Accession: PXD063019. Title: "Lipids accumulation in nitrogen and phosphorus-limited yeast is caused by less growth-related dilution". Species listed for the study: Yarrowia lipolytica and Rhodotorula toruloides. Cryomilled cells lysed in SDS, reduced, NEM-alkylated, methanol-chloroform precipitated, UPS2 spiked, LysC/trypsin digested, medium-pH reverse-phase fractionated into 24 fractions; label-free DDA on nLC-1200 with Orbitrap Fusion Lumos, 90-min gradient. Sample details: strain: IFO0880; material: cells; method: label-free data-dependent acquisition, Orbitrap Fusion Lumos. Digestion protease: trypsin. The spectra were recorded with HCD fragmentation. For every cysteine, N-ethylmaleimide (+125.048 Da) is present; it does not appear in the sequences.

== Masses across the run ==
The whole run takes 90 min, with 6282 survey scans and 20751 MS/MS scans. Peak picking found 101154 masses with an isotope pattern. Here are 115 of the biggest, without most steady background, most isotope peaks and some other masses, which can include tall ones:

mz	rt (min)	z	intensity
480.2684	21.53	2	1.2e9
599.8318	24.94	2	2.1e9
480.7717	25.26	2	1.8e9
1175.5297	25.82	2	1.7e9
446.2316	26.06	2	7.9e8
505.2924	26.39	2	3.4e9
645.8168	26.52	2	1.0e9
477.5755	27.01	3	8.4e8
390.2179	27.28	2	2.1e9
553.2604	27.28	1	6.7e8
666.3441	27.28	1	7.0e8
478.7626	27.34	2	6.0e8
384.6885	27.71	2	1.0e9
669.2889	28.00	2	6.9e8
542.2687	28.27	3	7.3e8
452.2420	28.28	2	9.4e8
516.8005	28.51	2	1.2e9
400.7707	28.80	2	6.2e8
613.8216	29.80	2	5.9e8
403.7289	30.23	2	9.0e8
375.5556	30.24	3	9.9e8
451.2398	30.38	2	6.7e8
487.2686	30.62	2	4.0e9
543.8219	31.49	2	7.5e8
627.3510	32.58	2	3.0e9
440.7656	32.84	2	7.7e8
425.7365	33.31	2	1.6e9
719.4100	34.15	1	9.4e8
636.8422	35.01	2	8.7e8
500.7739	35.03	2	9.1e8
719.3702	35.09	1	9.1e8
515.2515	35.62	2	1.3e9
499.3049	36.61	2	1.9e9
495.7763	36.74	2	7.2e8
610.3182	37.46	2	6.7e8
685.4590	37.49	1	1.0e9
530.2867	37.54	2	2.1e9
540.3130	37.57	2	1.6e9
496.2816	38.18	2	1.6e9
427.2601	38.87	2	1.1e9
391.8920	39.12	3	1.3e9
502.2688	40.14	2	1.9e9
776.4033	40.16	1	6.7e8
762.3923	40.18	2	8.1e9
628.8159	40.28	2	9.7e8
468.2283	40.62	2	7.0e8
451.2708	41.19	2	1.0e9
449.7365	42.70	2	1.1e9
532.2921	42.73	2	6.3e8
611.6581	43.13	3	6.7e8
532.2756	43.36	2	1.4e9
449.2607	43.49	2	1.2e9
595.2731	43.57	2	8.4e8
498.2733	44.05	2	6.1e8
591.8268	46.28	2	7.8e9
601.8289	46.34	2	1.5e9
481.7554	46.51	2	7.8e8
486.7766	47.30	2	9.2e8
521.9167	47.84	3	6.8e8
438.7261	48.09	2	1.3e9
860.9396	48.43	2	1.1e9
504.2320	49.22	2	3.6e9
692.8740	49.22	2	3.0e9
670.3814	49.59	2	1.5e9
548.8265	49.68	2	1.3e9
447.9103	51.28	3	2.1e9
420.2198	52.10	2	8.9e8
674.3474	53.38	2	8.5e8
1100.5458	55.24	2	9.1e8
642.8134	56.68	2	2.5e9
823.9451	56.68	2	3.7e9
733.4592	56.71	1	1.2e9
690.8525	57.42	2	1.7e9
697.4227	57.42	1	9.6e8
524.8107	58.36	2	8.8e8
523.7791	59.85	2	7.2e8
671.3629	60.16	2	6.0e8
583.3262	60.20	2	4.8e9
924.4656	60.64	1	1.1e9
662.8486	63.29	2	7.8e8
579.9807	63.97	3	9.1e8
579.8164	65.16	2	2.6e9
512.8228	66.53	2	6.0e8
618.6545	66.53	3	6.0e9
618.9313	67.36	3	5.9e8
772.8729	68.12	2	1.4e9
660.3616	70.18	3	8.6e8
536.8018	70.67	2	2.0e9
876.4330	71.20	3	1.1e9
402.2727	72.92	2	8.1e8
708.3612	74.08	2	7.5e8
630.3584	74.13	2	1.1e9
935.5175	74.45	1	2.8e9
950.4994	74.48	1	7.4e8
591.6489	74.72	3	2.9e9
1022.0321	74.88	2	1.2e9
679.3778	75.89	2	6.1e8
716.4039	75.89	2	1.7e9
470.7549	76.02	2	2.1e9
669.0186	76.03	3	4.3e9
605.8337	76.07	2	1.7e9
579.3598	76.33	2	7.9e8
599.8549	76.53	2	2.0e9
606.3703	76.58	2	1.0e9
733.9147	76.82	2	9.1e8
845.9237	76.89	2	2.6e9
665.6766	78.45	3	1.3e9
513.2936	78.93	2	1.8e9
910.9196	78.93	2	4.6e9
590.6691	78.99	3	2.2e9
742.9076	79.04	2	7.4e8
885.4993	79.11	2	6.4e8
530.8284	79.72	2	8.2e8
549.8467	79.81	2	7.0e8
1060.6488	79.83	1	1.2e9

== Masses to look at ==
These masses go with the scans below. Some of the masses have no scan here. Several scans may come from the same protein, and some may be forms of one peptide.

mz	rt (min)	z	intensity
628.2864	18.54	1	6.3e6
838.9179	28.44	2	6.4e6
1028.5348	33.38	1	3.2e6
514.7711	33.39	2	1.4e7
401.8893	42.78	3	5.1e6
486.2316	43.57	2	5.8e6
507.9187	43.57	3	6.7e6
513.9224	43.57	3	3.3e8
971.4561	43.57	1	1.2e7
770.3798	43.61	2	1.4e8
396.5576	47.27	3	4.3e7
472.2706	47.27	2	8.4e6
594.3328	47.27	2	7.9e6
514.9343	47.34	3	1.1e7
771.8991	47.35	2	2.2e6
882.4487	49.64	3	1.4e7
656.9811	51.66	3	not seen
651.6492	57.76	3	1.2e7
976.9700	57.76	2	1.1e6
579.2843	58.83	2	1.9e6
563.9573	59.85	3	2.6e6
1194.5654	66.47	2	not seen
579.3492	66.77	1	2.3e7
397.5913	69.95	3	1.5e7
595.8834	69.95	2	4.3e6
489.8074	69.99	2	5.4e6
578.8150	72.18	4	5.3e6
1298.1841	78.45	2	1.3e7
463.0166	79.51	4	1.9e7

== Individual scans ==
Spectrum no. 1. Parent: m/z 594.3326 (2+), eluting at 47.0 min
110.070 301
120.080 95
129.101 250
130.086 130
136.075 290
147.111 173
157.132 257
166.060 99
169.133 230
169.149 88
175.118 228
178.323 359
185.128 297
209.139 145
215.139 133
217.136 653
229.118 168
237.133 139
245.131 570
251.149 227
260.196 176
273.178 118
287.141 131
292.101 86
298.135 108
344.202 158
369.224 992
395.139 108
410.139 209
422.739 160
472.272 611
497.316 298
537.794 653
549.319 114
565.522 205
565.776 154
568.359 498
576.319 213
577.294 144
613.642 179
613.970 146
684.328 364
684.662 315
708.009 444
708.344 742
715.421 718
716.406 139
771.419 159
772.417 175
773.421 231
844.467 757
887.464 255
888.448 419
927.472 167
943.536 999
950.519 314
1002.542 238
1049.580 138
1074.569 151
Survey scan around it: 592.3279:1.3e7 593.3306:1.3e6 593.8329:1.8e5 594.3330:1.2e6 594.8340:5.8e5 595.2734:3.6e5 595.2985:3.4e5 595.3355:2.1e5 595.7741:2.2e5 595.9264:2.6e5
Candidate: IMVEFAKPPR (99%)
Fragment assignments: 120.080 immonium F | 175.118 y1 | 217.136 a2 | 229.118 internal VE | 245.131 b2 | 344.202 b3 | 369.224 y3 | 422.739 y7 2+ | 472.272 y8 2+ | 497.316 y4 | 537.794 y9 2+ | 568.359 y5 | 715.421 y6 | 844.467 y7 | 943.536 y8 | 1074.569 y9

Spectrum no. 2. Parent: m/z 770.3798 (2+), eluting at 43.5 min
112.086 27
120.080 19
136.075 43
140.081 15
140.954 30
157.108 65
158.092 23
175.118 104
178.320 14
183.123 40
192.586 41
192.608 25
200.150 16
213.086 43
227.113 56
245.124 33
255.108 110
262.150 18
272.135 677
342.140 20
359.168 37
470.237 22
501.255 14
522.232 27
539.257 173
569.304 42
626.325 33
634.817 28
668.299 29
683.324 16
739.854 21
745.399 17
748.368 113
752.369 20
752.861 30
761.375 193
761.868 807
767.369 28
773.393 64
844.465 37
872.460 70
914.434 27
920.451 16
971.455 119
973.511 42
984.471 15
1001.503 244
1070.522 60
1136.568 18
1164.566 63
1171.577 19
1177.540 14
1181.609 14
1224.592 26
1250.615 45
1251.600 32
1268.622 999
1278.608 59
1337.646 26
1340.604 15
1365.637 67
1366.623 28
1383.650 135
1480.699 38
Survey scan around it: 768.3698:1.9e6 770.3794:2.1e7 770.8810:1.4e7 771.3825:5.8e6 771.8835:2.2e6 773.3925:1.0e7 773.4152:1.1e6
Candidate: RDPTVGFVEYNSR (99%)
Fragment assignments: 112.086 immonium R-NH3 | 120.080 immonium F | 136.075 immonium Y | 157.108 y1-H2O | 158.092 y1-NH3 | 175.118 y1 | 213.086 internal DP | 245.124 y2-NH3 | 255.108 b2-NH3 | 262.150 y2 | 272.135 b2 | 359.168 y3-NH3 | 470.237 b4 | 501.255 b9 2+ | 522.232 y4-NH3 | 539.257 y4 | 569.304 b5 | 626.325 b6 | 634.817 y11 2+ | 668.299 y5 | 683.324 b12 2+ | 745.399 a7 | 761.375 parent-H2O 2+ | 761.868 parent-NH3 2+ | 767.369 y6 | 773.393 b7 | 844.465 a8 | 872.460 b8 | 914.434 y7 | 971.455 y8 | 973.511 a9 | 984.471 b9-NH3 | 1001.503 b9 | 1070.522 y9 | 1136.568 a10 | 1164.566 b10 | 1171.577 y10 | 1250.615 y11-H2O | 1251.600 y11-NH3 | 1268.622 y11 | 1278.608 b11 | 1337.646 a12 | 1365.637 b12 | 1366.623 y12-NH3 | 1383.650 y12

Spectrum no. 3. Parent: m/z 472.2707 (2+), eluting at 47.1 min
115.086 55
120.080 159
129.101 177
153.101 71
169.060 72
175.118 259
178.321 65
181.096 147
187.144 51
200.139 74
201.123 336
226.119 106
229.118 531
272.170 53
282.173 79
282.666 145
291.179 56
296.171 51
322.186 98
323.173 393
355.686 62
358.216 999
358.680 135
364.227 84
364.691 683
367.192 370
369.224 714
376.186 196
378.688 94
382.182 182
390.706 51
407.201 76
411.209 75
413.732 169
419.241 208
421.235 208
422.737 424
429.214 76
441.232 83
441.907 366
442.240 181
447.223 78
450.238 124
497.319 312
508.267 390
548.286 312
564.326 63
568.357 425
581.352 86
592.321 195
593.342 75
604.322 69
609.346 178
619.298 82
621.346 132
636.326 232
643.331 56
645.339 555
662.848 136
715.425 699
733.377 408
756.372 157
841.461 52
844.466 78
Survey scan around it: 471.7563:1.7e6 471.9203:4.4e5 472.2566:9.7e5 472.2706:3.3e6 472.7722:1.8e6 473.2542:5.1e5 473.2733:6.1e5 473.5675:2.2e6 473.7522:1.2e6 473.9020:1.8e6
Relative to scan 1, this peptide measures about 244.12 Da lighter. The two peak together, so the shorter may have broken off the longer in the ion source. Recurring here: that scan's y1, y3, y4, y5, y6, y7 and y7 2+.
Candidate: VEFAKPPR (99%)
Fragment assignments: 120.080 immonium F | 175.118 y1 | 200.139 internal AK | 201.123 a2 | 229.118 b2 | 272.170 y2 | 358.216 y6 2+ | 369.224 y3 | 376.186 b3 | 413.732 y7-H2O 2+ | 422.737 y7 2+ | 429.214 b4-H2O | 447.223 b4 | 497.319 y4 | 568.357 y5 | 715.425 y6 | 844.466 y7

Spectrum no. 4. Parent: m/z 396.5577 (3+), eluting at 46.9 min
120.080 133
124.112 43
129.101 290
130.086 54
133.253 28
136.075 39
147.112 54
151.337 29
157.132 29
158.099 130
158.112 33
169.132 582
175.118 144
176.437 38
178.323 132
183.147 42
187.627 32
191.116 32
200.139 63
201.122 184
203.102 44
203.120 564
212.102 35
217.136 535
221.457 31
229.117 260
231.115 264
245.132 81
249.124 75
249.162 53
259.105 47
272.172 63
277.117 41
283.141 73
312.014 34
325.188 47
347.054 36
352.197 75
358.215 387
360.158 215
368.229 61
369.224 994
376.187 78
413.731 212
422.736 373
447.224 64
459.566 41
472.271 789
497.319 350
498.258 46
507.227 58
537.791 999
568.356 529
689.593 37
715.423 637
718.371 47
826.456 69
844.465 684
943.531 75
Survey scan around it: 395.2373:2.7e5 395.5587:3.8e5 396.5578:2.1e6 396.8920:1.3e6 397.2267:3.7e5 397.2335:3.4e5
The same neutral mass as scan 1, at another charge and at about the same time. Shared peaks include that scan's y4, y5, y6, y7, y7 2+, y8, y8 2+ and y9 2+.
Candidate: IMVEFAKPPR (99%)
Fragment assignments: 120.080 immonium F | 175.118 y1 | 200.139 internal AK | 201.122 internal VE-CO | 203.120 internal MV-CO | 217.136 a2 | 229.117 internal VE | 231.115 internal MV | 245.132 b2 | 249.124 internal EF-CO | 249.162 y4 2+ | 259.105 internal EF-H2O | 272.172 y2 | 277.117 internal EF | 352.197 y3-NH3 | 358.215 y6 2+ | 360.158 internal MVE | 369.224 y3 | 376.187 internal VEF | 413.731 y7-H2O 2+ | 422.736 y7 2+ | 447.224 internal VEFA | 472.271 y8 2+ | 497.319 y4 | 507.227 internal MVEF | 537.791 y9 2+ | 568.356 y5 | 715.423 y6 | 826.456 y7-H2O | 844.465 y7 | 943.531 y8

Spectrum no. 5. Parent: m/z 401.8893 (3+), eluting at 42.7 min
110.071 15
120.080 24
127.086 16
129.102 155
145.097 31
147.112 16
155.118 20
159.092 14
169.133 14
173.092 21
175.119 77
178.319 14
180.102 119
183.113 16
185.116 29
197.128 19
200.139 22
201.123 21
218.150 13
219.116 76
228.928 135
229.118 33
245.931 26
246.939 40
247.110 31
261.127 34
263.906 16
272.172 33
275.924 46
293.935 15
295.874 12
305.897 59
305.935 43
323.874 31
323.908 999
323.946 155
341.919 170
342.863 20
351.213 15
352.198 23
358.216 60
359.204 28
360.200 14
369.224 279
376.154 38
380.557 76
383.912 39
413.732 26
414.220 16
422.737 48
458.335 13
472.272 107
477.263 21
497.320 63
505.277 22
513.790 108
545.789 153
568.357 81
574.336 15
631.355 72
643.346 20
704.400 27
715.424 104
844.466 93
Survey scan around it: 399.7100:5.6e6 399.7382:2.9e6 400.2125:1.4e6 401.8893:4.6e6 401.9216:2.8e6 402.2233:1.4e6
Compared with scan 4, this peptide measures about 15.99 Da heavier. Shared peaks include scan 4's y3, y4, y5, y6, y6 2+, y7, y7 2+ and y8 2+. Shifted by that mass, divided by the ion's charge: scan 4's b2 to 261.127, y9 2+ to 545.789.
Candidate: IM[+15.9949]VEFAKPPR (99%)
Fragment assignments: 120.080 immonium F | 175.119 y1 | 185.116 y3 2+ | 197.128 b2-CH4SO | 261.127 b2 | 272.172 y2 | 351.213 y3-H2O | 352.198 y3-NH3 | 358.216 y6 2+ | 369.224 y3 | 376.154 internal M[+15.9949]VE | 380.557 parent-CH4SO 3+ | 413.732 y7-H2O 2+ | 414.220 y7-NH3 2+ | 422.737 y7 2+ | 472.272 y8 2+ | 497.320 y4 | 513.790 y9-CH4SO 2+ | 545.789 y9 2+ | 568.357 y5 | 643.346 b6-CH4SO | 715.424 y6 | 844.466 y7

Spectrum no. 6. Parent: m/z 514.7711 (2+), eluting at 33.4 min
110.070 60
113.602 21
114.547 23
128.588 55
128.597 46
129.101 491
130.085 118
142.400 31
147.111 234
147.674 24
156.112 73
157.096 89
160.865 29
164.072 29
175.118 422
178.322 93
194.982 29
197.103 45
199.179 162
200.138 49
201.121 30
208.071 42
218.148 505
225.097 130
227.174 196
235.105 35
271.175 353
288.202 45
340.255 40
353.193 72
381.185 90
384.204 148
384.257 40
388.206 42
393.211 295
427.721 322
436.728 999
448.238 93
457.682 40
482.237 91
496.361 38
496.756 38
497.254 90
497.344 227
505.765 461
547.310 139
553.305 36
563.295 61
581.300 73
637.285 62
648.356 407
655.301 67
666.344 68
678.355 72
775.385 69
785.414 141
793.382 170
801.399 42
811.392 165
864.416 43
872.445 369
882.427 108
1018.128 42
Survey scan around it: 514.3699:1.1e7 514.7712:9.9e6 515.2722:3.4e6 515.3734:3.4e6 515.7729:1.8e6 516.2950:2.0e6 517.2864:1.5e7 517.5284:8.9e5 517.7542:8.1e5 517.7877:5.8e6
Candidate: GVSHTVTEAK (99%)
Fragment assignments: 110.070 immonium H | 129.101 a2 | 130.085 y1-NH3 | 147.111 y1 | 157.096 b2 | 197.103 internal SH-CO | 200.138 y2-H2O | 201.121 y2-NH3 | 218.148 y2 | 225.097 internal SH | 353.193 a4 | 381.185 b4 | 384.204 y7-H2O 2+ | 393.211 y7 2+ | 427.721 y8-H2O 2+ | 436.728 y8 2+ | 448.238 y4 | 482.237 b5 | 505.765 parent-H2O 2+ | 547.310 y5 | 553.305 a6 | 563.295 b6-H2O | 581.300 b6 | 648.356 y6 | 785.414 y7 | 793.382 b8-H2O | 811.392 b8 | 864.416 b9-H2O | 872.445 y8 | 882.427 b9

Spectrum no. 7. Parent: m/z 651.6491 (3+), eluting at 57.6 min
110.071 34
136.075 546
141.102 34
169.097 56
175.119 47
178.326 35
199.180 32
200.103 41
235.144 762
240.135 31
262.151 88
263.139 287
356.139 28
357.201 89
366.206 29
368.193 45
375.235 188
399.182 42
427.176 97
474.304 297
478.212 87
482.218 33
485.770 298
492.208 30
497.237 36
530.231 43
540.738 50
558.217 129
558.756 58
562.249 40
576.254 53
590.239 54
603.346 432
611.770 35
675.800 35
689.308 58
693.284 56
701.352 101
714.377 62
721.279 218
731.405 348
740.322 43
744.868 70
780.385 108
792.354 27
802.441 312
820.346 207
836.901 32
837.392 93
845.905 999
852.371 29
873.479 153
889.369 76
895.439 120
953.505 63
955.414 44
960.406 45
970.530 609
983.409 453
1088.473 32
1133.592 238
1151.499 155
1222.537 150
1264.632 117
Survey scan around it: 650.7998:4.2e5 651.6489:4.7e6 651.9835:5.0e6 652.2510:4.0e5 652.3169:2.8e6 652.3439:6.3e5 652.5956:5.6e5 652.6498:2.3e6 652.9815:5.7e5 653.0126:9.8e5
Candidate: YVMASHMYPAAQEVLSR (99%)
Fragment assignments: 110.071 immonium H | 136.075 immonium Y | 141.102 internal PA-CO | 169.097 internal PA | 175.119 y1 | 200.103 internal AQ | 235.144 a2 | 240.135 internal PAA | 262.151 y2 | 263.139 b2 | 356.139 internal SHM | 357.201 y6-H2O 2+ | 366.206 y6 2+ | 368.193 internal PAAQ | 375.235 y3 | 427.176 internal MASH | 474.304 y4 | 485.770 y9 2+ | 492.208 b8 2+ | 497.237 internal PAAQE | 540.738 b9 2+ | 576.254 b10 2+ | 603.346 y5 | 611.770 b11 2+ | 675.800 b12 2+ | 689.308 b6 | 701.352 y12 2+ | 714.377 y6-NH3 | 731.405 y6 | 740.322 b13 2+ | 744.868 y13 2+ | 780.385 y14 2+ | 792.354 a7 | 802.441 y7 | 820.346 b7 | 836.901 y15-H2O 2+ | 837.392 b15-H2O 2+ | 845.905 y15 2+ | 873.479 y8 | 895.439 y16 2+ | 953.505 y9-NH3 | 955.414 a8 | 970.530 y9 | 983.409 b8 | 1133.592 y10 | 1151.499 b10 | 1222.537 b11 | 1264.632 y11

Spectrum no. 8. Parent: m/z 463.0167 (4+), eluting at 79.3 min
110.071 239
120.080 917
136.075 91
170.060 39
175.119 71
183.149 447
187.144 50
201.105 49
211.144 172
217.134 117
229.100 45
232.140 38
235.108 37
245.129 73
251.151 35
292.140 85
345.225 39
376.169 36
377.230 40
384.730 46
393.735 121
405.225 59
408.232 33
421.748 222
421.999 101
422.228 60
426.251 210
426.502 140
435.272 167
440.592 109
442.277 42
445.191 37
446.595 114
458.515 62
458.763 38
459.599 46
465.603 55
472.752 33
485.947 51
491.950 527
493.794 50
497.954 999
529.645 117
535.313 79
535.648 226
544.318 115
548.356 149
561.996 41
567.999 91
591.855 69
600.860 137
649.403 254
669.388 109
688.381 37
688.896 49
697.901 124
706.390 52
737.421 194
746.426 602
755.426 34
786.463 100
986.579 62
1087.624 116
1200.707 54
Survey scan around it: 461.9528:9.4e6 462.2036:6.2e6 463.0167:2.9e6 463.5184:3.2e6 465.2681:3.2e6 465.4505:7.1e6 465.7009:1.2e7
Candidate: FPLPGHLTSLHTLFLR (99%)
Fragment assignments: 110.071 immonium H | 120.080 immonium F | 175.119 y1 | 183.149 internal PL-CO | 211.144 internal PL | 217.134 a2 | 245.129 b2 | 251.151 internal HL | 292.140 internal PGH | 384.730 y6-H2O 2+ | 393.735 y6 2+ | 405.225 internal LPGH | 426.251 y15 4+ | 426.502 y15 4+ M+1 | 435.272 y3 | 446.595 y11 3+ | 458.515 parent-H2O 4+ | 458.763 parent-NH3 4+ | 465.603 y12 3+ | 493.794 y8 2+ | 497.954 y13 3+ | 535.313 y9-H2O 2+ | 535.648 y14 3+ | 544.318 y9 2+ | 548.356 y4 | 567.999 y15 3+ | 591.855 y10-H2O 2+ | 600.860 y10 2+ | 649.403 y5 | 669.388 y11 2+ | 688.896 y12-H2O 2+ | 697.901 y12 2+ | 737.421 y13-H2O 2+ | 746.426 y13 2+ | 786.463 y6 | 986.579 y8 | 1087.624 y9 | 1200.707 y10

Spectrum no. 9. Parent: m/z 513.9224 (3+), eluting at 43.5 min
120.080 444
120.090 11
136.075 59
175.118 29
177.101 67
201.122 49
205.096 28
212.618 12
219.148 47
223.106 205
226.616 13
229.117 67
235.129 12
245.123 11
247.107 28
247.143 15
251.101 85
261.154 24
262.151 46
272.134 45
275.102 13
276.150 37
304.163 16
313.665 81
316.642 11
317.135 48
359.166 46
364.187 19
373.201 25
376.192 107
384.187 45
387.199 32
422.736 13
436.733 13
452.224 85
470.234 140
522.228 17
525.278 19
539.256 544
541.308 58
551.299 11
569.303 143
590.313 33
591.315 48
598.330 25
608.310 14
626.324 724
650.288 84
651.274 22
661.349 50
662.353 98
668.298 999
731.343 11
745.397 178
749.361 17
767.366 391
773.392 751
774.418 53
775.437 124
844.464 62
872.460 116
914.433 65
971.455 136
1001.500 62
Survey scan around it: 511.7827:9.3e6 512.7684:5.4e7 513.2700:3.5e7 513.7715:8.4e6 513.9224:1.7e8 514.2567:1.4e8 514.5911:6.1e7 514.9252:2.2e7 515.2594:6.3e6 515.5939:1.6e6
The same neutral mass as scan 2, in a different charge state and at about the same time. Shared peaks include scan 2's b9, y1, y2, y4, y5, y6, y7 and y8.
Candidate: RDPTVGFVEYNSR (99%)
Fragment assignments: 120.080 immonium F | 136.075 immonium Y | 175.118 y1 | 177.101 internal GF-CO | 201.122 internal TV | 205.096 internal GF | 219.148 internal FV-CO | 226.616 b4-H2O 2+ | 229.117 internal VE | 245.123 y2-NH3 | 247.143 internal FV | 262.151 y2 | 272.134 b2 | 276.150 b5-H2O 2+ | 304.163 internal VGF | 313.665 b6 2+ | 359.166 y3-NH3 | 376.192 y3 | 384.187 y6 2+ | 387.199 b7 2+ | 436.733 b8 2+ | 452.224 b4-H2O | 470.234 b4 | 522.228 y4-NH3 | 539.256 y4 | 541.308 a5 | 569.303 b5 | 598.330 a6 | 608.310 b6-H2O | 626.324 b6 | 650.288 y5-H2O | 651.274 y5-NH3 | 668.298 y5 | 745.397 a7 | 749.361 y6-H2O | 767.366 y6 | 773.392 b7 | 844.464 a8 | 872.460 b8 | 914.433 y7 | 971.455 y8 | 1001.500 b9

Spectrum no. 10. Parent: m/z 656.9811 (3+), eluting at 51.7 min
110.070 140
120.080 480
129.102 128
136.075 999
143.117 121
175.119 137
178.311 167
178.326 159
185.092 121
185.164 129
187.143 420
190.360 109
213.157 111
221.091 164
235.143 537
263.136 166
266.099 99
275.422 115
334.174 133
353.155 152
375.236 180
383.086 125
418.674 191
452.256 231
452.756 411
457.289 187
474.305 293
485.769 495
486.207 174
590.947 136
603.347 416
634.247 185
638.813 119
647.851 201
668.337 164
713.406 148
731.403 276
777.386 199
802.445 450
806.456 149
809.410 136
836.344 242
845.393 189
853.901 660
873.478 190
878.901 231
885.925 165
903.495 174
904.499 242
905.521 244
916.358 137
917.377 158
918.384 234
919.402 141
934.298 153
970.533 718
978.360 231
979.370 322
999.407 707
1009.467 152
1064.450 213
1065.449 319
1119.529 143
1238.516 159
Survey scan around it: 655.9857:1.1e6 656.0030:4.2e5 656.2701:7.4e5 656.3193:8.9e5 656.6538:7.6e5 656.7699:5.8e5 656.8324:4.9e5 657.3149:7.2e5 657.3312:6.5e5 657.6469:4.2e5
Against scan 7, this peptide measures about 16.00 Da heavier. Recurring here: scan 7's y3, y4, y5, y6, y7, y8, y9 and y9 2+. Moved by the same mass, divided by the ion's charge: that scan's b7 to 836.344, b8 to 999.407, y15 2+ to 853.901.
Candidate: YVM[+15.9949]ASHMYPAAQEVLSR (60%); else YVMASHM[+15.9949]YPAAQEVLSR (40%)
Localization is not certain.
Fragment assignments, taking the likeliest candidate: 110.070 immonium H | 136.075 immonium Y | 175.119 y1 | 235.143 a2 | 263.136 b2 | 353.155 b6 2+ | 375.236 y3 | 418.674 b7 2+ | 474.305 y4 | 485.769 y9 2+ | 603.347 y5 | 731.403 y6 | 802.445 y7 | 836.344 b7 | 845.393 b15-H2O 2+ | 853.901 y15 2+ | 873.478 y8 | 970.533 y9 | 999.407 b8

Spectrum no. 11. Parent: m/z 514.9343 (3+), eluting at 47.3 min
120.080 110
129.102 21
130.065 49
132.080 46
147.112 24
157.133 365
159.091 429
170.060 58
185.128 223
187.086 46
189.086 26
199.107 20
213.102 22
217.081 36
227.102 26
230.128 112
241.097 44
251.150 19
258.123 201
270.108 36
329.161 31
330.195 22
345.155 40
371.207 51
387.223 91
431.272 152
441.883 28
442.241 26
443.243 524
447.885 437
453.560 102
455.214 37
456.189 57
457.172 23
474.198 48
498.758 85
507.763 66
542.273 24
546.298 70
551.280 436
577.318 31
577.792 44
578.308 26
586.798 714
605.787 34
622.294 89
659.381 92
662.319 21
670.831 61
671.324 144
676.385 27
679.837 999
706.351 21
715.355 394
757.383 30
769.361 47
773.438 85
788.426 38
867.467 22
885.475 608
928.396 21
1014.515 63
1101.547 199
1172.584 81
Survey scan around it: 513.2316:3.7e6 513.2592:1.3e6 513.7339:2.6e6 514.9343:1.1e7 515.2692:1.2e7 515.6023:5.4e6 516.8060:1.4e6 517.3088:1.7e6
Candidate: LAWASEPELDQRK (99%)
Fragment assignments: 129.102 y1-H2O | 147.112 y1 | 157.133 a2 | 159.091 immonium W | 185.128 b2 | 189.086 internal SE-CO | 199.107 internal EP-CO | 217.081 internal SE | 227.102 internal EP | 230.128 internal AW-CO | 258.123 internal AW | 329.161 internal AWA | 330.195 y5 2+ | 345.155 internal WAS | 371.207 b3 | 431.272 y3 | 442.241 b4 | 443.243 y7 2+ | 453.560 y11 3+ | 455.214 internal PELD | 474.198 internal WASE | 498.758 y8-H2O 2+ | 507.763 y8 2+ | 542.273 y9-H2O 2+ | 546.298 y4 | 551.280 y9 2+ | 577.792 y10-H2O 2+ | 586.798 y10 2+ | 659.381 y5 | 670.831 y11-H2O 2+ | 671.324 y11-NH3 2+ | 679.837 y11 2+ | 706.351 y12-H2O 2+ | 715.355 y12 2+ | 788.426 y6 | 867.467 y7-H2O | 885.475 y7 | 1014.515 y8 | 1101.547 y9 | 1172.584 y10

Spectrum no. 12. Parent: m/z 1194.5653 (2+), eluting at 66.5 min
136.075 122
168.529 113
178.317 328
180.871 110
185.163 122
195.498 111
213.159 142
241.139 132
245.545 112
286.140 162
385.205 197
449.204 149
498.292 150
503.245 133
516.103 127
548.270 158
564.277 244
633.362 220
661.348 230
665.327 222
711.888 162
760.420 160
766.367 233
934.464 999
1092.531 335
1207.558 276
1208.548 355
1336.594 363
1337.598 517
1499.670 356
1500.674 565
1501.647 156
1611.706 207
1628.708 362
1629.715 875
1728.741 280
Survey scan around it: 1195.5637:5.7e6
Candidate: VLYDGLVEYEDGTPATTSQMAK (99%)
Fragment assignments: 136.075 immonium Y | 185.163 a2 | 213.159 b2 | 286.140 internal DGL | 385.205 internal DGLV | 449.204 internal LYDG | 548.270 b5 | 564.277 y5 | 633.362 a6 | 661.348 b6 | 665.327 y6 | 760.420 b7 | 766.367 y7 | 934.464 y9 | 1092.531 y11 | 1207.558 y12 | 1336.594 y13 | 1337.598 y13 M+1 | 1499.670 y14 | 1500.674 y14 M+1 | 1628.708 y15

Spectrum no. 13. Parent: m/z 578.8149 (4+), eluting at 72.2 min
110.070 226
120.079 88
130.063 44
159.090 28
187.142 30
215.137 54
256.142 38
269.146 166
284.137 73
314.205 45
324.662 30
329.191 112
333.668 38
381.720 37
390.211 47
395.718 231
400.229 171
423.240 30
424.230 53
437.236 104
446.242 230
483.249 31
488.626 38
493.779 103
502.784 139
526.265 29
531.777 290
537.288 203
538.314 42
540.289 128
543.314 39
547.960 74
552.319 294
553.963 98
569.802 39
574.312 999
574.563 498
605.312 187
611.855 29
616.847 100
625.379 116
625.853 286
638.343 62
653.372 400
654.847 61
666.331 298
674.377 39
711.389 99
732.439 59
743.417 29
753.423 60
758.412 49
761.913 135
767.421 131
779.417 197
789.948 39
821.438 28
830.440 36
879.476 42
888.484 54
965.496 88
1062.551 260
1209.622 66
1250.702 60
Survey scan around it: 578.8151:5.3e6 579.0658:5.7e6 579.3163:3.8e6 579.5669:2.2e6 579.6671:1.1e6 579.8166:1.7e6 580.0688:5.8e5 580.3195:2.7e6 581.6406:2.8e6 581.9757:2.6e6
Candidate: RGSAPALHTLVFPWLEHAGPR (99%)
Fragment assignments: 110.070 immonium H | 120.079 immonium F | 159.090 immonium W | 187.142 internal TL-CO | 215.137 internal TL | 269.146 y5 2+ | 284.137 b3-NH3 | 314.205 internal TLV | 324.662 y6-H2O 2+ | 329.191 y3 | 333.668 y6 2+ | 390.211 y7 2+ | 395.718 b8 2+ | 400.229 y4 | 437.236 b9-H2O 2+ | 446.242 b9 2+ | 483.249 y8 2+ | 493.779 b10-H2O 2+ | 502.784 b10 2+ | 526.265 internal PWLE | 531.777 y9 2+ | 537.288 y5 | 540.289 b6 | 543.314 b11-H2O 2+ | 552.319 b11 2+ | 553.963 y14 3+ | 574.312 parent-H2O 4+ | 574.563 parent-NH3 4+ | 605.312 y10 2+ | 616.847 b12-H2O 2+ | 625.379 a7 | 625.853 b12 2+ | 638.343 b17 3+ | 653.372 b7 | 654.847 y11 2+ | 666.331 y6 | 674.377 b13 2+ | 711.389 y12 2+ | 758.412 b14-H2O 2+ | 761.913 y13 2+ | 767.421 b14 2+ | 779.417 y7 | 821.438 y14-H2O 2+ | 830.440 y14 2+ | 879.476 b16-H2O 2+ | 888.484 b16 2+ | 965.496 y8 | 1062.551 y9 | 1209.622 y10 | 1250.702 b12

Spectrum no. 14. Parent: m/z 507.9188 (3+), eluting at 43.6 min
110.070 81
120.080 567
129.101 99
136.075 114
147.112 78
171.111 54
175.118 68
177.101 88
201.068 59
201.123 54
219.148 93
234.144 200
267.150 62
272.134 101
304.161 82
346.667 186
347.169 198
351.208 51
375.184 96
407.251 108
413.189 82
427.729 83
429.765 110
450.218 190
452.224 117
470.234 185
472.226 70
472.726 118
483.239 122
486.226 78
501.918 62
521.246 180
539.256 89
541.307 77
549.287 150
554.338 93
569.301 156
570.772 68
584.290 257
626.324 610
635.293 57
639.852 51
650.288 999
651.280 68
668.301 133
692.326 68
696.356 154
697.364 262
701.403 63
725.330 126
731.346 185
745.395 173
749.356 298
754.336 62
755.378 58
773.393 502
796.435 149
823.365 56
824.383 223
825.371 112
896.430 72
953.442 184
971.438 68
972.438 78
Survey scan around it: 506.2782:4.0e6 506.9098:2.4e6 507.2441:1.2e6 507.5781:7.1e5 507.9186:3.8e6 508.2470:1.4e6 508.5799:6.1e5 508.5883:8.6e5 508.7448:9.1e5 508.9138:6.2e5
Candidate: no peptide assigned

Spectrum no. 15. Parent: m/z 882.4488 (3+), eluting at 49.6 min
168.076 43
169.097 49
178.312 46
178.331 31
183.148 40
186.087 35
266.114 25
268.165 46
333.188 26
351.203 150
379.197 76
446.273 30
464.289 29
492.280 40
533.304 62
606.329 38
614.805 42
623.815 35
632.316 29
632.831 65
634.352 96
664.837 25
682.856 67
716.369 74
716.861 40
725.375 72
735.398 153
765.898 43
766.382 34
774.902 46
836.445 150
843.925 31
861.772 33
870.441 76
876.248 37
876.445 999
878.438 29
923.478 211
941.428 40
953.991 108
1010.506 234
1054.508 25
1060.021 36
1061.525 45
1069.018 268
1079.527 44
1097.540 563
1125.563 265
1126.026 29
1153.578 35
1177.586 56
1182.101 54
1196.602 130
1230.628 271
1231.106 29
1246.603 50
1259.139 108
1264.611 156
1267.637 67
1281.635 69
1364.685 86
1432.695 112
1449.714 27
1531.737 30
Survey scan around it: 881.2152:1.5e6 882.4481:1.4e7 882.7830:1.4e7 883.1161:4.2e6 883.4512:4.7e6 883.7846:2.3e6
Candidate: QGPILDDRPTTSPAVSSSTTTSLASR (99%)
Fragment assignments: 168.076 b2-H2O | 169.097 internal PA | 186.087 b2 | 266.114 b3-NH3 | 268.165 internal GPI | 333.188 y3 | 379.197 b4-NH3 | 446.273 y4 | 492.280 b5-NH3 | 533.304 y5 | 606.329 b6-H2O | 632.316 b12-H2O 2+ | 634.352 y6 | 682.856 y14 2+ | 716.369 b14-H2O 2+ | 716.861 b14-NH3 2+ | 725.375 b14 2+ | 735.398 y7 | 765.898 b15-H2O 2+ | 766.382 b15-NH3 2+ | 774.902 b15 2+ | 836.445 y8 | 876.445 parent-H2O 3+ | 878.438 b8-NH3 | 923.478 y9 | 953.991 y19 2+ | 1010.506 y10 | 1060.021 y21-H2O 2+ | 1069.018 y21 2+ | 1079.527 y11-H2O | 1097.540 y11 | 1125.563 y22 2+ | 1177.586 b11-NH3 | 1182.101 y23 2+ | 1196.602 y12 | 1230.628 y24 2+ | 1259.139 y25 2+ | 1264.611 b12-NH3 | 1267.637 y13 | 1281.635 b12 | 1364.685 y14 | 1432.695 b14-NH3 | 1449.714 b14

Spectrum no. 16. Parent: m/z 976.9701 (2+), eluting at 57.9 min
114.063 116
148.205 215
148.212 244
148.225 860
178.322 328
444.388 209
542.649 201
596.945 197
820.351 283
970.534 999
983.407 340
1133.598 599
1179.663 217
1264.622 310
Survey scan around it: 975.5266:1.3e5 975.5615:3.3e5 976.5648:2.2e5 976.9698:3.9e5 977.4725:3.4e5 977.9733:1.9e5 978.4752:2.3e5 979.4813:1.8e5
Same neutral mass as scan 7, at another charge and at about the same time. Recurring here: that scan's b7, b8, y9 and y10.
Candidate: YVMASHMYPAAQEVLSR (60%)
Fragment assignments: 820.351 b7 | 970.534 y9 | 983.407 b8 | 1133.598 y10

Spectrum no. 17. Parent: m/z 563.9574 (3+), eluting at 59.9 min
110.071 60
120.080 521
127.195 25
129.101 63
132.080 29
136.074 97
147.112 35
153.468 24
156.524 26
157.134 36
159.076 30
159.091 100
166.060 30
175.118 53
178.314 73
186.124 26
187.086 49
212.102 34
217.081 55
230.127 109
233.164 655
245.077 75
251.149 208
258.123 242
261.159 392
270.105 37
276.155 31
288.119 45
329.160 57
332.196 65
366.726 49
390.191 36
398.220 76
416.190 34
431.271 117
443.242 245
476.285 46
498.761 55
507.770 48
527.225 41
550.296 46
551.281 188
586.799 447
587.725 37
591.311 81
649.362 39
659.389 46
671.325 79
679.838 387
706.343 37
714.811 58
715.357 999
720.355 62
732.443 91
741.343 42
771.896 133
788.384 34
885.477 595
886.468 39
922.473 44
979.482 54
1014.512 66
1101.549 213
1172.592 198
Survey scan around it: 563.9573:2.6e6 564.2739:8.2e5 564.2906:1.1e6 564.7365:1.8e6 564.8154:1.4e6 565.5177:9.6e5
Relative to scan 11, the neutral mass is about 147.07 Da heavier. The peaks in common include that scan's y8, y8 2+, y9, y9 2+, y10, y10 2+, y11 2+ and y12 2+. Moved by the same mass: scan 11's b2 to 332.196 (b3 here).
Candidate: FLAWASEPELDQRK (99%)
Fragment assignments: 120.080 immonium F | 129.101 y1-H2O | 147.112 y1 | 159.076 internal AS | 159.091 immonium W | 217.081 internal SE | 230.127 internal AW-CO | 233.164 a2 | 258.123 internal AW | 261.159 b2 | 288.119 internal ASE | 329.160 internal AWA | 332.196 b3 | 416.190 internal AWAS | 431.271 y3 | 443.242 y7 2+ | 498.761 y8-H2O 2+ | 507.770 y8 2+ | 551.281 y9 2+ | 586.799 y10 2+ | 659.389 y5 | 671.325 y11-NH3 2+ | 679.838 y11 2+ | 706.343 y12-H2O 2+ | 715.357 y12 2+ | 771.896 y13 2+ | 885.477 y7 | 1014.512 y8 | 1101.549 y9 | 1172.592 y10

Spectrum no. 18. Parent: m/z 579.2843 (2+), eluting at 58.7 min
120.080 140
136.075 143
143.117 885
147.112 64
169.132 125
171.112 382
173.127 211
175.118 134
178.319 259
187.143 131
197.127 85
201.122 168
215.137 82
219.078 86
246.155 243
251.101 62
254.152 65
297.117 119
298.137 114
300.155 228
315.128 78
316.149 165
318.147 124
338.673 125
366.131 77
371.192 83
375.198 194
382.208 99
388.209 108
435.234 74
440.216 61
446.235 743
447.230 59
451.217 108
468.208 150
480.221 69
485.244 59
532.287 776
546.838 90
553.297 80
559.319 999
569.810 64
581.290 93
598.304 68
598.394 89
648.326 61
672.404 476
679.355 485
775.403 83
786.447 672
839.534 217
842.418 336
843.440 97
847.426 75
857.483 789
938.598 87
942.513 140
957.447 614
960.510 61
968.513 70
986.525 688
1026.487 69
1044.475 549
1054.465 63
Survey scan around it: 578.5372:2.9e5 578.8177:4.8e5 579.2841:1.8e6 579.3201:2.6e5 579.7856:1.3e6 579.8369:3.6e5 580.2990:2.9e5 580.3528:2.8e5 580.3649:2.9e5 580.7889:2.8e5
Candidate: LSDYFPRPY (99%)
Fragment assignments: 120.080 immonium F | 136.075 immonium Y | 173.127 a2 | 201.122 b2 | 298.137 b3-H2O | 316.149 b3 | 366.131 internal SDY | 435.234 y3 | 440.216 b7 2+ | 532.287 y4 | 679.355 y5 | 842.418 y6 | 957.447 y7 | 1044.475 y8

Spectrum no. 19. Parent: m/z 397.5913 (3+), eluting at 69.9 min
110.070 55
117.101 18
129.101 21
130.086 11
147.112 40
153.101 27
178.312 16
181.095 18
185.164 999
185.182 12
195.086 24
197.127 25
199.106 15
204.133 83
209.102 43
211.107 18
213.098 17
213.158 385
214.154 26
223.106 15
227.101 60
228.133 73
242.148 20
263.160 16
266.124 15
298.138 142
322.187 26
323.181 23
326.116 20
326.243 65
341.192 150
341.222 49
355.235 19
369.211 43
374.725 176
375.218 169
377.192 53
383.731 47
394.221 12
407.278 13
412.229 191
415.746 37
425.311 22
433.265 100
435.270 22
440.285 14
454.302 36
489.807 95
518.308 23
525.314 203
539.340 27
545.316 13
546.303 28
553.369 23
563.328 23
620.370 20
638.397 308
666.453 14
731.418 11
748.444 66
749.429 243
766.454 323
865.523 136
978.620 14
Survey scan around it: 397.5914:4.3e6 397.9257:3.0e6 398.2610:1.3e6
Candidate: LVLVQLLAHGK (99%)
Fragment assignments: 110.070 immonium H | 129.101 y1-H2O | 130.086 y1-NH3 | 147.112 y1 | 185.164 a2 | 195.086 internal HG | 204.133 y2 | 209.102 internal AH | 213.158 b2 | 214.154 internal QL-CO | 228.133 internal VQ | 242.148 internal QL | 263.160 y5 2+ | 266.124 internal AHG | 322.187 internal LAH | 323.181 y3-H2O | 326.243 b3 | 341.192 y3 | 355.235 internal QLL | 375.218 y7-NH3 2+ | 383.731 y7 2+ | 394.221 y4-H2O | 412.229 y4 | 425.311 b4 | 433.265 y8 2+ | 435.270 internal LLAH | 440.285 internal VLVQ | 454.302 internal LVQL | 489.807 y9 2+ | 525.314 y5 | 539.340 y10 2+ | 553.369 b5 | 638.397 y6 | 666.453 b6 | 749.429 y7-NH3 | 766.454 y7 | 865.523 y8

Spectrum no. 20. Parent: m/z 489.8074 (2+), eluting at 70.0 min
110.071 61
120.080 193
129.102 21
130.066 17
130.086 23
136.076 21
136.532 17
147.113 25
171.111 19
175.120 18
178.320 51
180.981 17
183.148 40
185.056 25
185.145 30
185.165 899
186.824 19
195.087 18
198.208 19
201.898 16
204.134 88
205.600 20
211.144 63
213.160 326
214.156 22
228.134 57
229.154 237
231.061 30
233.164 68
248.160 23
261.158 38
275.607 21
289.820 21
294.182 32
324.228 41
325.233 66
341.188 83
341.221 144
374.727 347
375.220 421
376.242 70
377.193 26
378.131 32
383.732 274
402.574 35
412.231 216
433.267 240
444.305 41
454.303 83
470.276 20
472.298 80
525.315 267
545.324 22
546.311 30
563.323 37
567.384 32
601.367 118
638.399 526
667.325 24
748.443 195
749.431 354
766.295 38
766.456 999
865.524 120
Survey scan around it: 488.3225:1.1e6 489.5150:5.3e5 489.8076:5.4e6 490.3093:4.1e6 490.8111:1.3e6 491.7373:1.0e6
Relative to scan 19, this peptide measures about 212.15 Da lighter. Shared peaks include that scan's y2, y4, y5, y6, y7, y7 2+, y8 and y8 2+. Moved by the same mass: scan 19's b5 to 341.221 (b3 here), b6 to 454.303 (b4 here).
Candidate: LVQLLAHGK (99%)
Fragment assignments: 110.071 immonium H | 129.102 y1-H2O | 130.086 y1-NH3 | 147.113 y1 | 185.165 a2 | 195.087 internal HG | 204.134 y2 | 213.160 b2 | 228.134 internal VQ | 341.221 b3 | 375.220 y7-NH3 2+ | 383.732 y7 2+ | 412.231 y4 | 433.267 y8 2+ | 454.303 b4 | 525.315 y5 | 567.384 b5 | 638.399 y6 | 749.431 y7-NH3 | 766.456 y7 | 865.524 y8

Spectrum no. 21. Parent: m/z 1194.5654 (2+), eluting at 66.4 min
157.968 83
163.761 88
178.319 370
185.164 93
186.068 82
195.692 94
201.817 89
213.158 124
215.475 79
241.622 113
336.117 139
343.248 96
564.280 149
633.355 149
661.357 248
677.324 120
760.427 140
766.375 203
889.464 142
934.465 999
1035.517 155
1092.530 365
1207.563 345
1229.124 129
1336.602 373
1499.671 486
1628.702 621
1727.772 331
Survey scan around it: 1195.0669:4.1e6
Same precursor as scan 12 and at about the same time. Recurring here: scan 12's y5, y7, y9, y11, y12, y13, y14 and y15.
Candidate: VLYDGLVEYEDGTPATTSQMAK (99%)
Fragment assignments: 185.164 a2 | 213.158 b2 | 336.117 internal YDG | 564.280 y5 | 633.355 a6 | 661.357 b6 | 760.427 b7 | 766.375 y7 | 889.464 b8 | 934.465 y9 | 1035.517 y10 | 1092.530 y11 | 1207.563 y12 | 1336.602 y13 | 1499.671 y14 | 1628.702 y15 | 1727.772 y16

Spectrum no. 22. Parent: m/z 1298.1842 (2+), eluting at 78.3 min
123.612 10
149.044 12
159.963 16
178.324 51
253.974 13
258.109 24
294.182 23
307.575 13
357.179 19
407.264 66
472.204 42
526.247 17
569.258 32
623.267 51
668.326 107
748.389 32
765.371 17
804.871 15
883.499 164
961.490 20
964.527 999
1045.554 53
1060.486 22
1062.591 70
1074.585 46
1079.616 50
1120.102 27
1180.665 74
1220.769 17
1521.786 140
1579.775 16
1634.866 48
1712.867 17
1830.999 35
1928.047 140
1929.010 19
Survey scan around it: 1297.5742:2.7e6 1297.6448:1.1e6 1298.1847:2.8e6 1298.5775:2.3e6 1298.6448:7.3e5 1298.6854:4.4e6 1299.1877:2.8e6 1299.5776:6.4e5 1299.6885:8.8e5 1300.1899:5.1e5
Candidate: ADAVDPVPPVLPEDTPVPPSSQIVR (90%)
Fragment assignments: 258.109 b3 | 294.182 internal PVP | 357.179 b4 | 407.264 internal PPVL | 472.204 b5 | 569.258 b6 | 668.326 b7 | 765.371 b8 | 883.499 y8 | 961.490 b10 | 964.527 y18 2+ | 1062.591 y20 2+ | 1074.585 b11 | 1079.616 y10 | 1120.102 y21 2+ | 1180.665 y11 | 1521.786 y14 | 1634.866 y15 | 1712.867 b17 | 1830.999 y17 | 1928.047 y18

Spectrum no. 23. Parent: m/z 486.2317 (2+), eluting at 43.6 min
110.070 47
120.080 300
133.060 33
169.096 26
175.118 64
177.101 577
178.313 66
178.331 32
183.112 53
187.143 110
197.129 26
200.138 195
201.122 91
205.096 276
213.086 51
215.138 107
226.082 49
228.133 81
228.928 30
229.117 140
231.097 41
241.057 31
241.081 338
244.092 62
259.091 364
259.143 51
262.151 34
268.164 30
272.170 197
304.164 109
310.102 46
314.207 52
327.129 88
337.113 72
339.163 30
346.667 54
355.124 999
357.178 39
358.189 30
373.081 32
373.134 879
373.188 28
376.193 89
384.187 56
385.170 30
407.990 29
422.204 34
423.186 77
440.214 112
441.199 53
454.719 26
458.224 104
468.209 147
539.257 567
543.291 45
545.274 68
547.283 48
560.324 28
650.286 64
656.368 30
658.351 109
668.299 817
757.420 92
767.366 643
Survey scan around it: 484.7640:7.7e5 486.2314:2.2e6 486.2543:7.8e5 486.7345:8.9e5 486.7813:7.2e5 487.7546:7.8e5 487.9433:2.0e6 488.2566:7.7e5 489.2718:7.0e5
Against scan 2, the neutral mass is about 568.30 Da lighter. Recurring here: scan 2's y1, y2, y4, y5 and y6. Moved by the same mass: that scan's b7 to 205.096 (b2 here), b8 to 304.164 (b3 here).
Candidate: GFVEYNSR (99%)
Fragment assignments: 120.080 immonium F | 175.118 y1 | 177.101 a2 | 205.096 b2 | 262.151 y2 | 304.164 b3 | 376.193 y3 | 384.187 y6 2+ | 539.257 y4 | 650.286 y5-H2O | 668.299 y5 | 767.366 y6

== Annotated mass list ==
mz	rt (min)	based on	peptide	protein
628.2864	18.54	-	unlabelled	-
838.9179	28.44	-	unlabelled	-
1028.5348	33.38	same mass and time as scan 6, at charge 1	GVSHTVTEAK	quinol--cytochrome-c reductase (A0A061AGC8)
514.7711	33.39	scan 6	GVSHTVTEAK	quinol--cytochrome-c reductase (A0A061AGC8)
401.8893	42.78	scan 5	IM[+15.9949]VEFAKPPR	BY PROTMAP: gi|472582085|gb|EMS19787.1| splicing factor, arginine/serine-rich 4 [Rhodosporidium toruloides NP11] gi|647394323|emb|CDR35552.1| RHTO0S01e01860g1_1 [Rhodosporidium toruloides] (A0A0K3CQT7)
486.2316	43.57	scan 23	GFVEYNSR	BY PROTMAP: gi|472582085|gb|EMS19787.1| splicing factor, arginine/serine-rich 4 [Rhodosporidium toruloides NP11] gi|647394323|emb|CDR35552.1| RHTO0S01e01860g1_1 [Rhodosporidium toruloides] (A0A0K3CQT7)
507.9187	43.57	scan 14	unlabelled	-
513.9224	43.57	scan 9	RDPTVGFVEYNSR	BY PROTMAP: gi|472582085|gb|EMS19787.1| splicing factor, arginine/serine-rich 4 [Rhodosporidium toruloides NP11] gi|647394323|emb|CDR35552.1| RHTO0S01e01860g1_1 [Rhodosporidium toruloides] (A0A0K3CQT7)
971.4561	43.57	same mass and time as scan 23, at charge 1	GFVEYNSR	BY PROTMAP: gi|472582085|gb|EMS19787.1| splicing factor, arginine/serine-rich 4 [Rhodosporidium toruloides NP11] gi|647394323|emb|CDR35552.1| RHTO0S01e01860g1_1 [Rhodosporidium toruloides] (A0A0K3CQT7)
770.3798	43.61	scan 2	RDPTVGFVEYNSR	BY PROTMAP: gi|472582085|gb|EMS19787.1| splicing factor, arginine/serine-rich 4 [Rhodosporidium toruloides NP11] gi|647394323|emb|CDR35552.1| RHTO0S01e01860g1_1 [Rhodosporidium toruloides] (A0A0K3CQT7)
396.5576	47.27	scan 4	IMVEFAKPPR	BY PROTMAP: gi|472582085|gb|EMS19787.1| splicing factor, arginine/serine-rich 4 [Rhodosporidium toruloides NP11] gi|647394323|emb|CDR35552.1| RHTO0S01e01860g1_1 [Rhodosporidium toruloides] (A0A0K3CQT7)
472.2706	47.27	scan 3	VEFAKPPR	BY PROTMAP: gi|472582085|gb|EMS19787.1| splicing factor, arginine/serine-rich 4 [Rhodosporidium toruloides NP11] gi|647394323|emb|CDR35552.1| RHTO0S01e01860g1_1 [Rhodosporidium toruloides] (A0A0K3CQT7)
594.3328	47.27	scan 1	IMVEFAKPPR	BY PROTMAP: gi|472582085|gb|EMS19787.1| splicing factor, arginine/serine-rich 4 [Rhodosporidium toruloides NP11] gi|647394323|emb|CDR35552.1| RHTO0S01e01860g1_1 [Rhodosporidium toruloides] (A0A0K3CQT7)
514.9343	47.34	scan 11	LAWASEPELDQRK	quinol--cytochrome-c reductase (A0A061AGC8)
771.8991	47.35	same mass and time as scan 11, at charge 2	LAWASEPELDQRK	quinol--cytochrome-c reductase (A0A061AGC8)
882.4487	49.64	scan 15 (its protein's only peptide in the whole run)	QGPILDDRPTTSPAVSSSTTTSLASR	a variant or close relative of TAH18 (rests on one peptide)
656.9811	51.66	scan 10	YVM[+15.9949]ASHMYPAAQEVLSR (site uncertain)	COP9 signalosome complex subunit 3 (A0A0K3CLH6)
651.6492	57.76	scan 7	YVMASHMYPAAQEVLSR	COP9 signalosome complex subunit 3 (A0A0K3CLH6)
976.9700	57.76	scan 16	YVMASHMYPAAQEVLSR (uncertain)	COP9 signalosome complex subunit 3 (A0A0K3CLH6), if the peptide is right
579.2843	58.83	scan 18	LSDYFPRPY	quinol--cytochrome-c reductase (A0A061AGC8)
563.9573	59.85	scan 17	FLAWASEPELDQRK	quinol--cytochrome-c reductase (A0A061AGC8)
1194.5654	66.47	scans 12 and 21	VLYDGLVEYEDGTPATTSQMAK	quinol--cytochrome-c reductase (A0A061AGC8)
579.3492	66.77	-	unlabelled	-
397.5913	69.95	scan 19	LVLVQLLAHGK	COP9 signalosome complex subunit 3 (A0A0K3CLH6)
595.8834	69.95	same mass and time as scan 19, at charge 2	LVLVQLLAHGK	COP9 signalosome complex subunit 3 (A0A0K3CLH6)
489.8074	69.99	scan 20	LVQLLAHGK	COP9 signalosome complex subunit 3 (A0A0K3CLH6)
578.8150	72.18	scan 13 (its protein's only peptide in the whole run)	RGSAPALHTLVFPWLEHAGPR	Sip1/TFIP11 interacting protein (A0A0K3CCD7) (rests on one peptide)
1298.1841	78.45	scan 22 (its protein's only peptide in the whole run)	ADAVDPVPPVLPEDTPVPPSSQIVR	WHIM1 domain-containing protein (A0A0K3CF73) (rests on one peptide)
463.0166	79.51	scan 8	FPLPGHLTSLHTLFLR	COP9 signalosome complex subunit 3 (A0A0K3CLH6)

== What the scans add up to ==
- Scans 1, 2, 3, 4, 5, 9 and 23: 4 peptides of BY PROTMAP: gi|472582085|gb|EMS19787.1| splicing factor, arginine/serine-rich 4 [Rhodosporidium toruloides NP11] gi|647394323|emb|CDR35552.1| RHTO0S01e01860g1_1 [Rhodosporidium toruloides] (FGENESH: predicted gene_10.269, A0A0K3CQT7). These scans cover residues 68-77 and 156-168 of its 283 residues.
- Scans 6, 11, 12, 17, 18 and 21: 5 peptides of quinol--cytochrome-c reductase (RHTO0S_01e16226g, A0A061AGC8). These scans cover residues 126-135, 160-168, 236-257 and 262-275 of its 315 residues.
- Scans 7, 8, 10, 19 and 20: 4 peptides of COP9 signalosome complex subunit 3 (FGENESH: predicted gene_10.260, A0A0K3CLH6). These scans cover residues 175-207 and 270-280 of its 516 residues. Scan 16 may belong here too.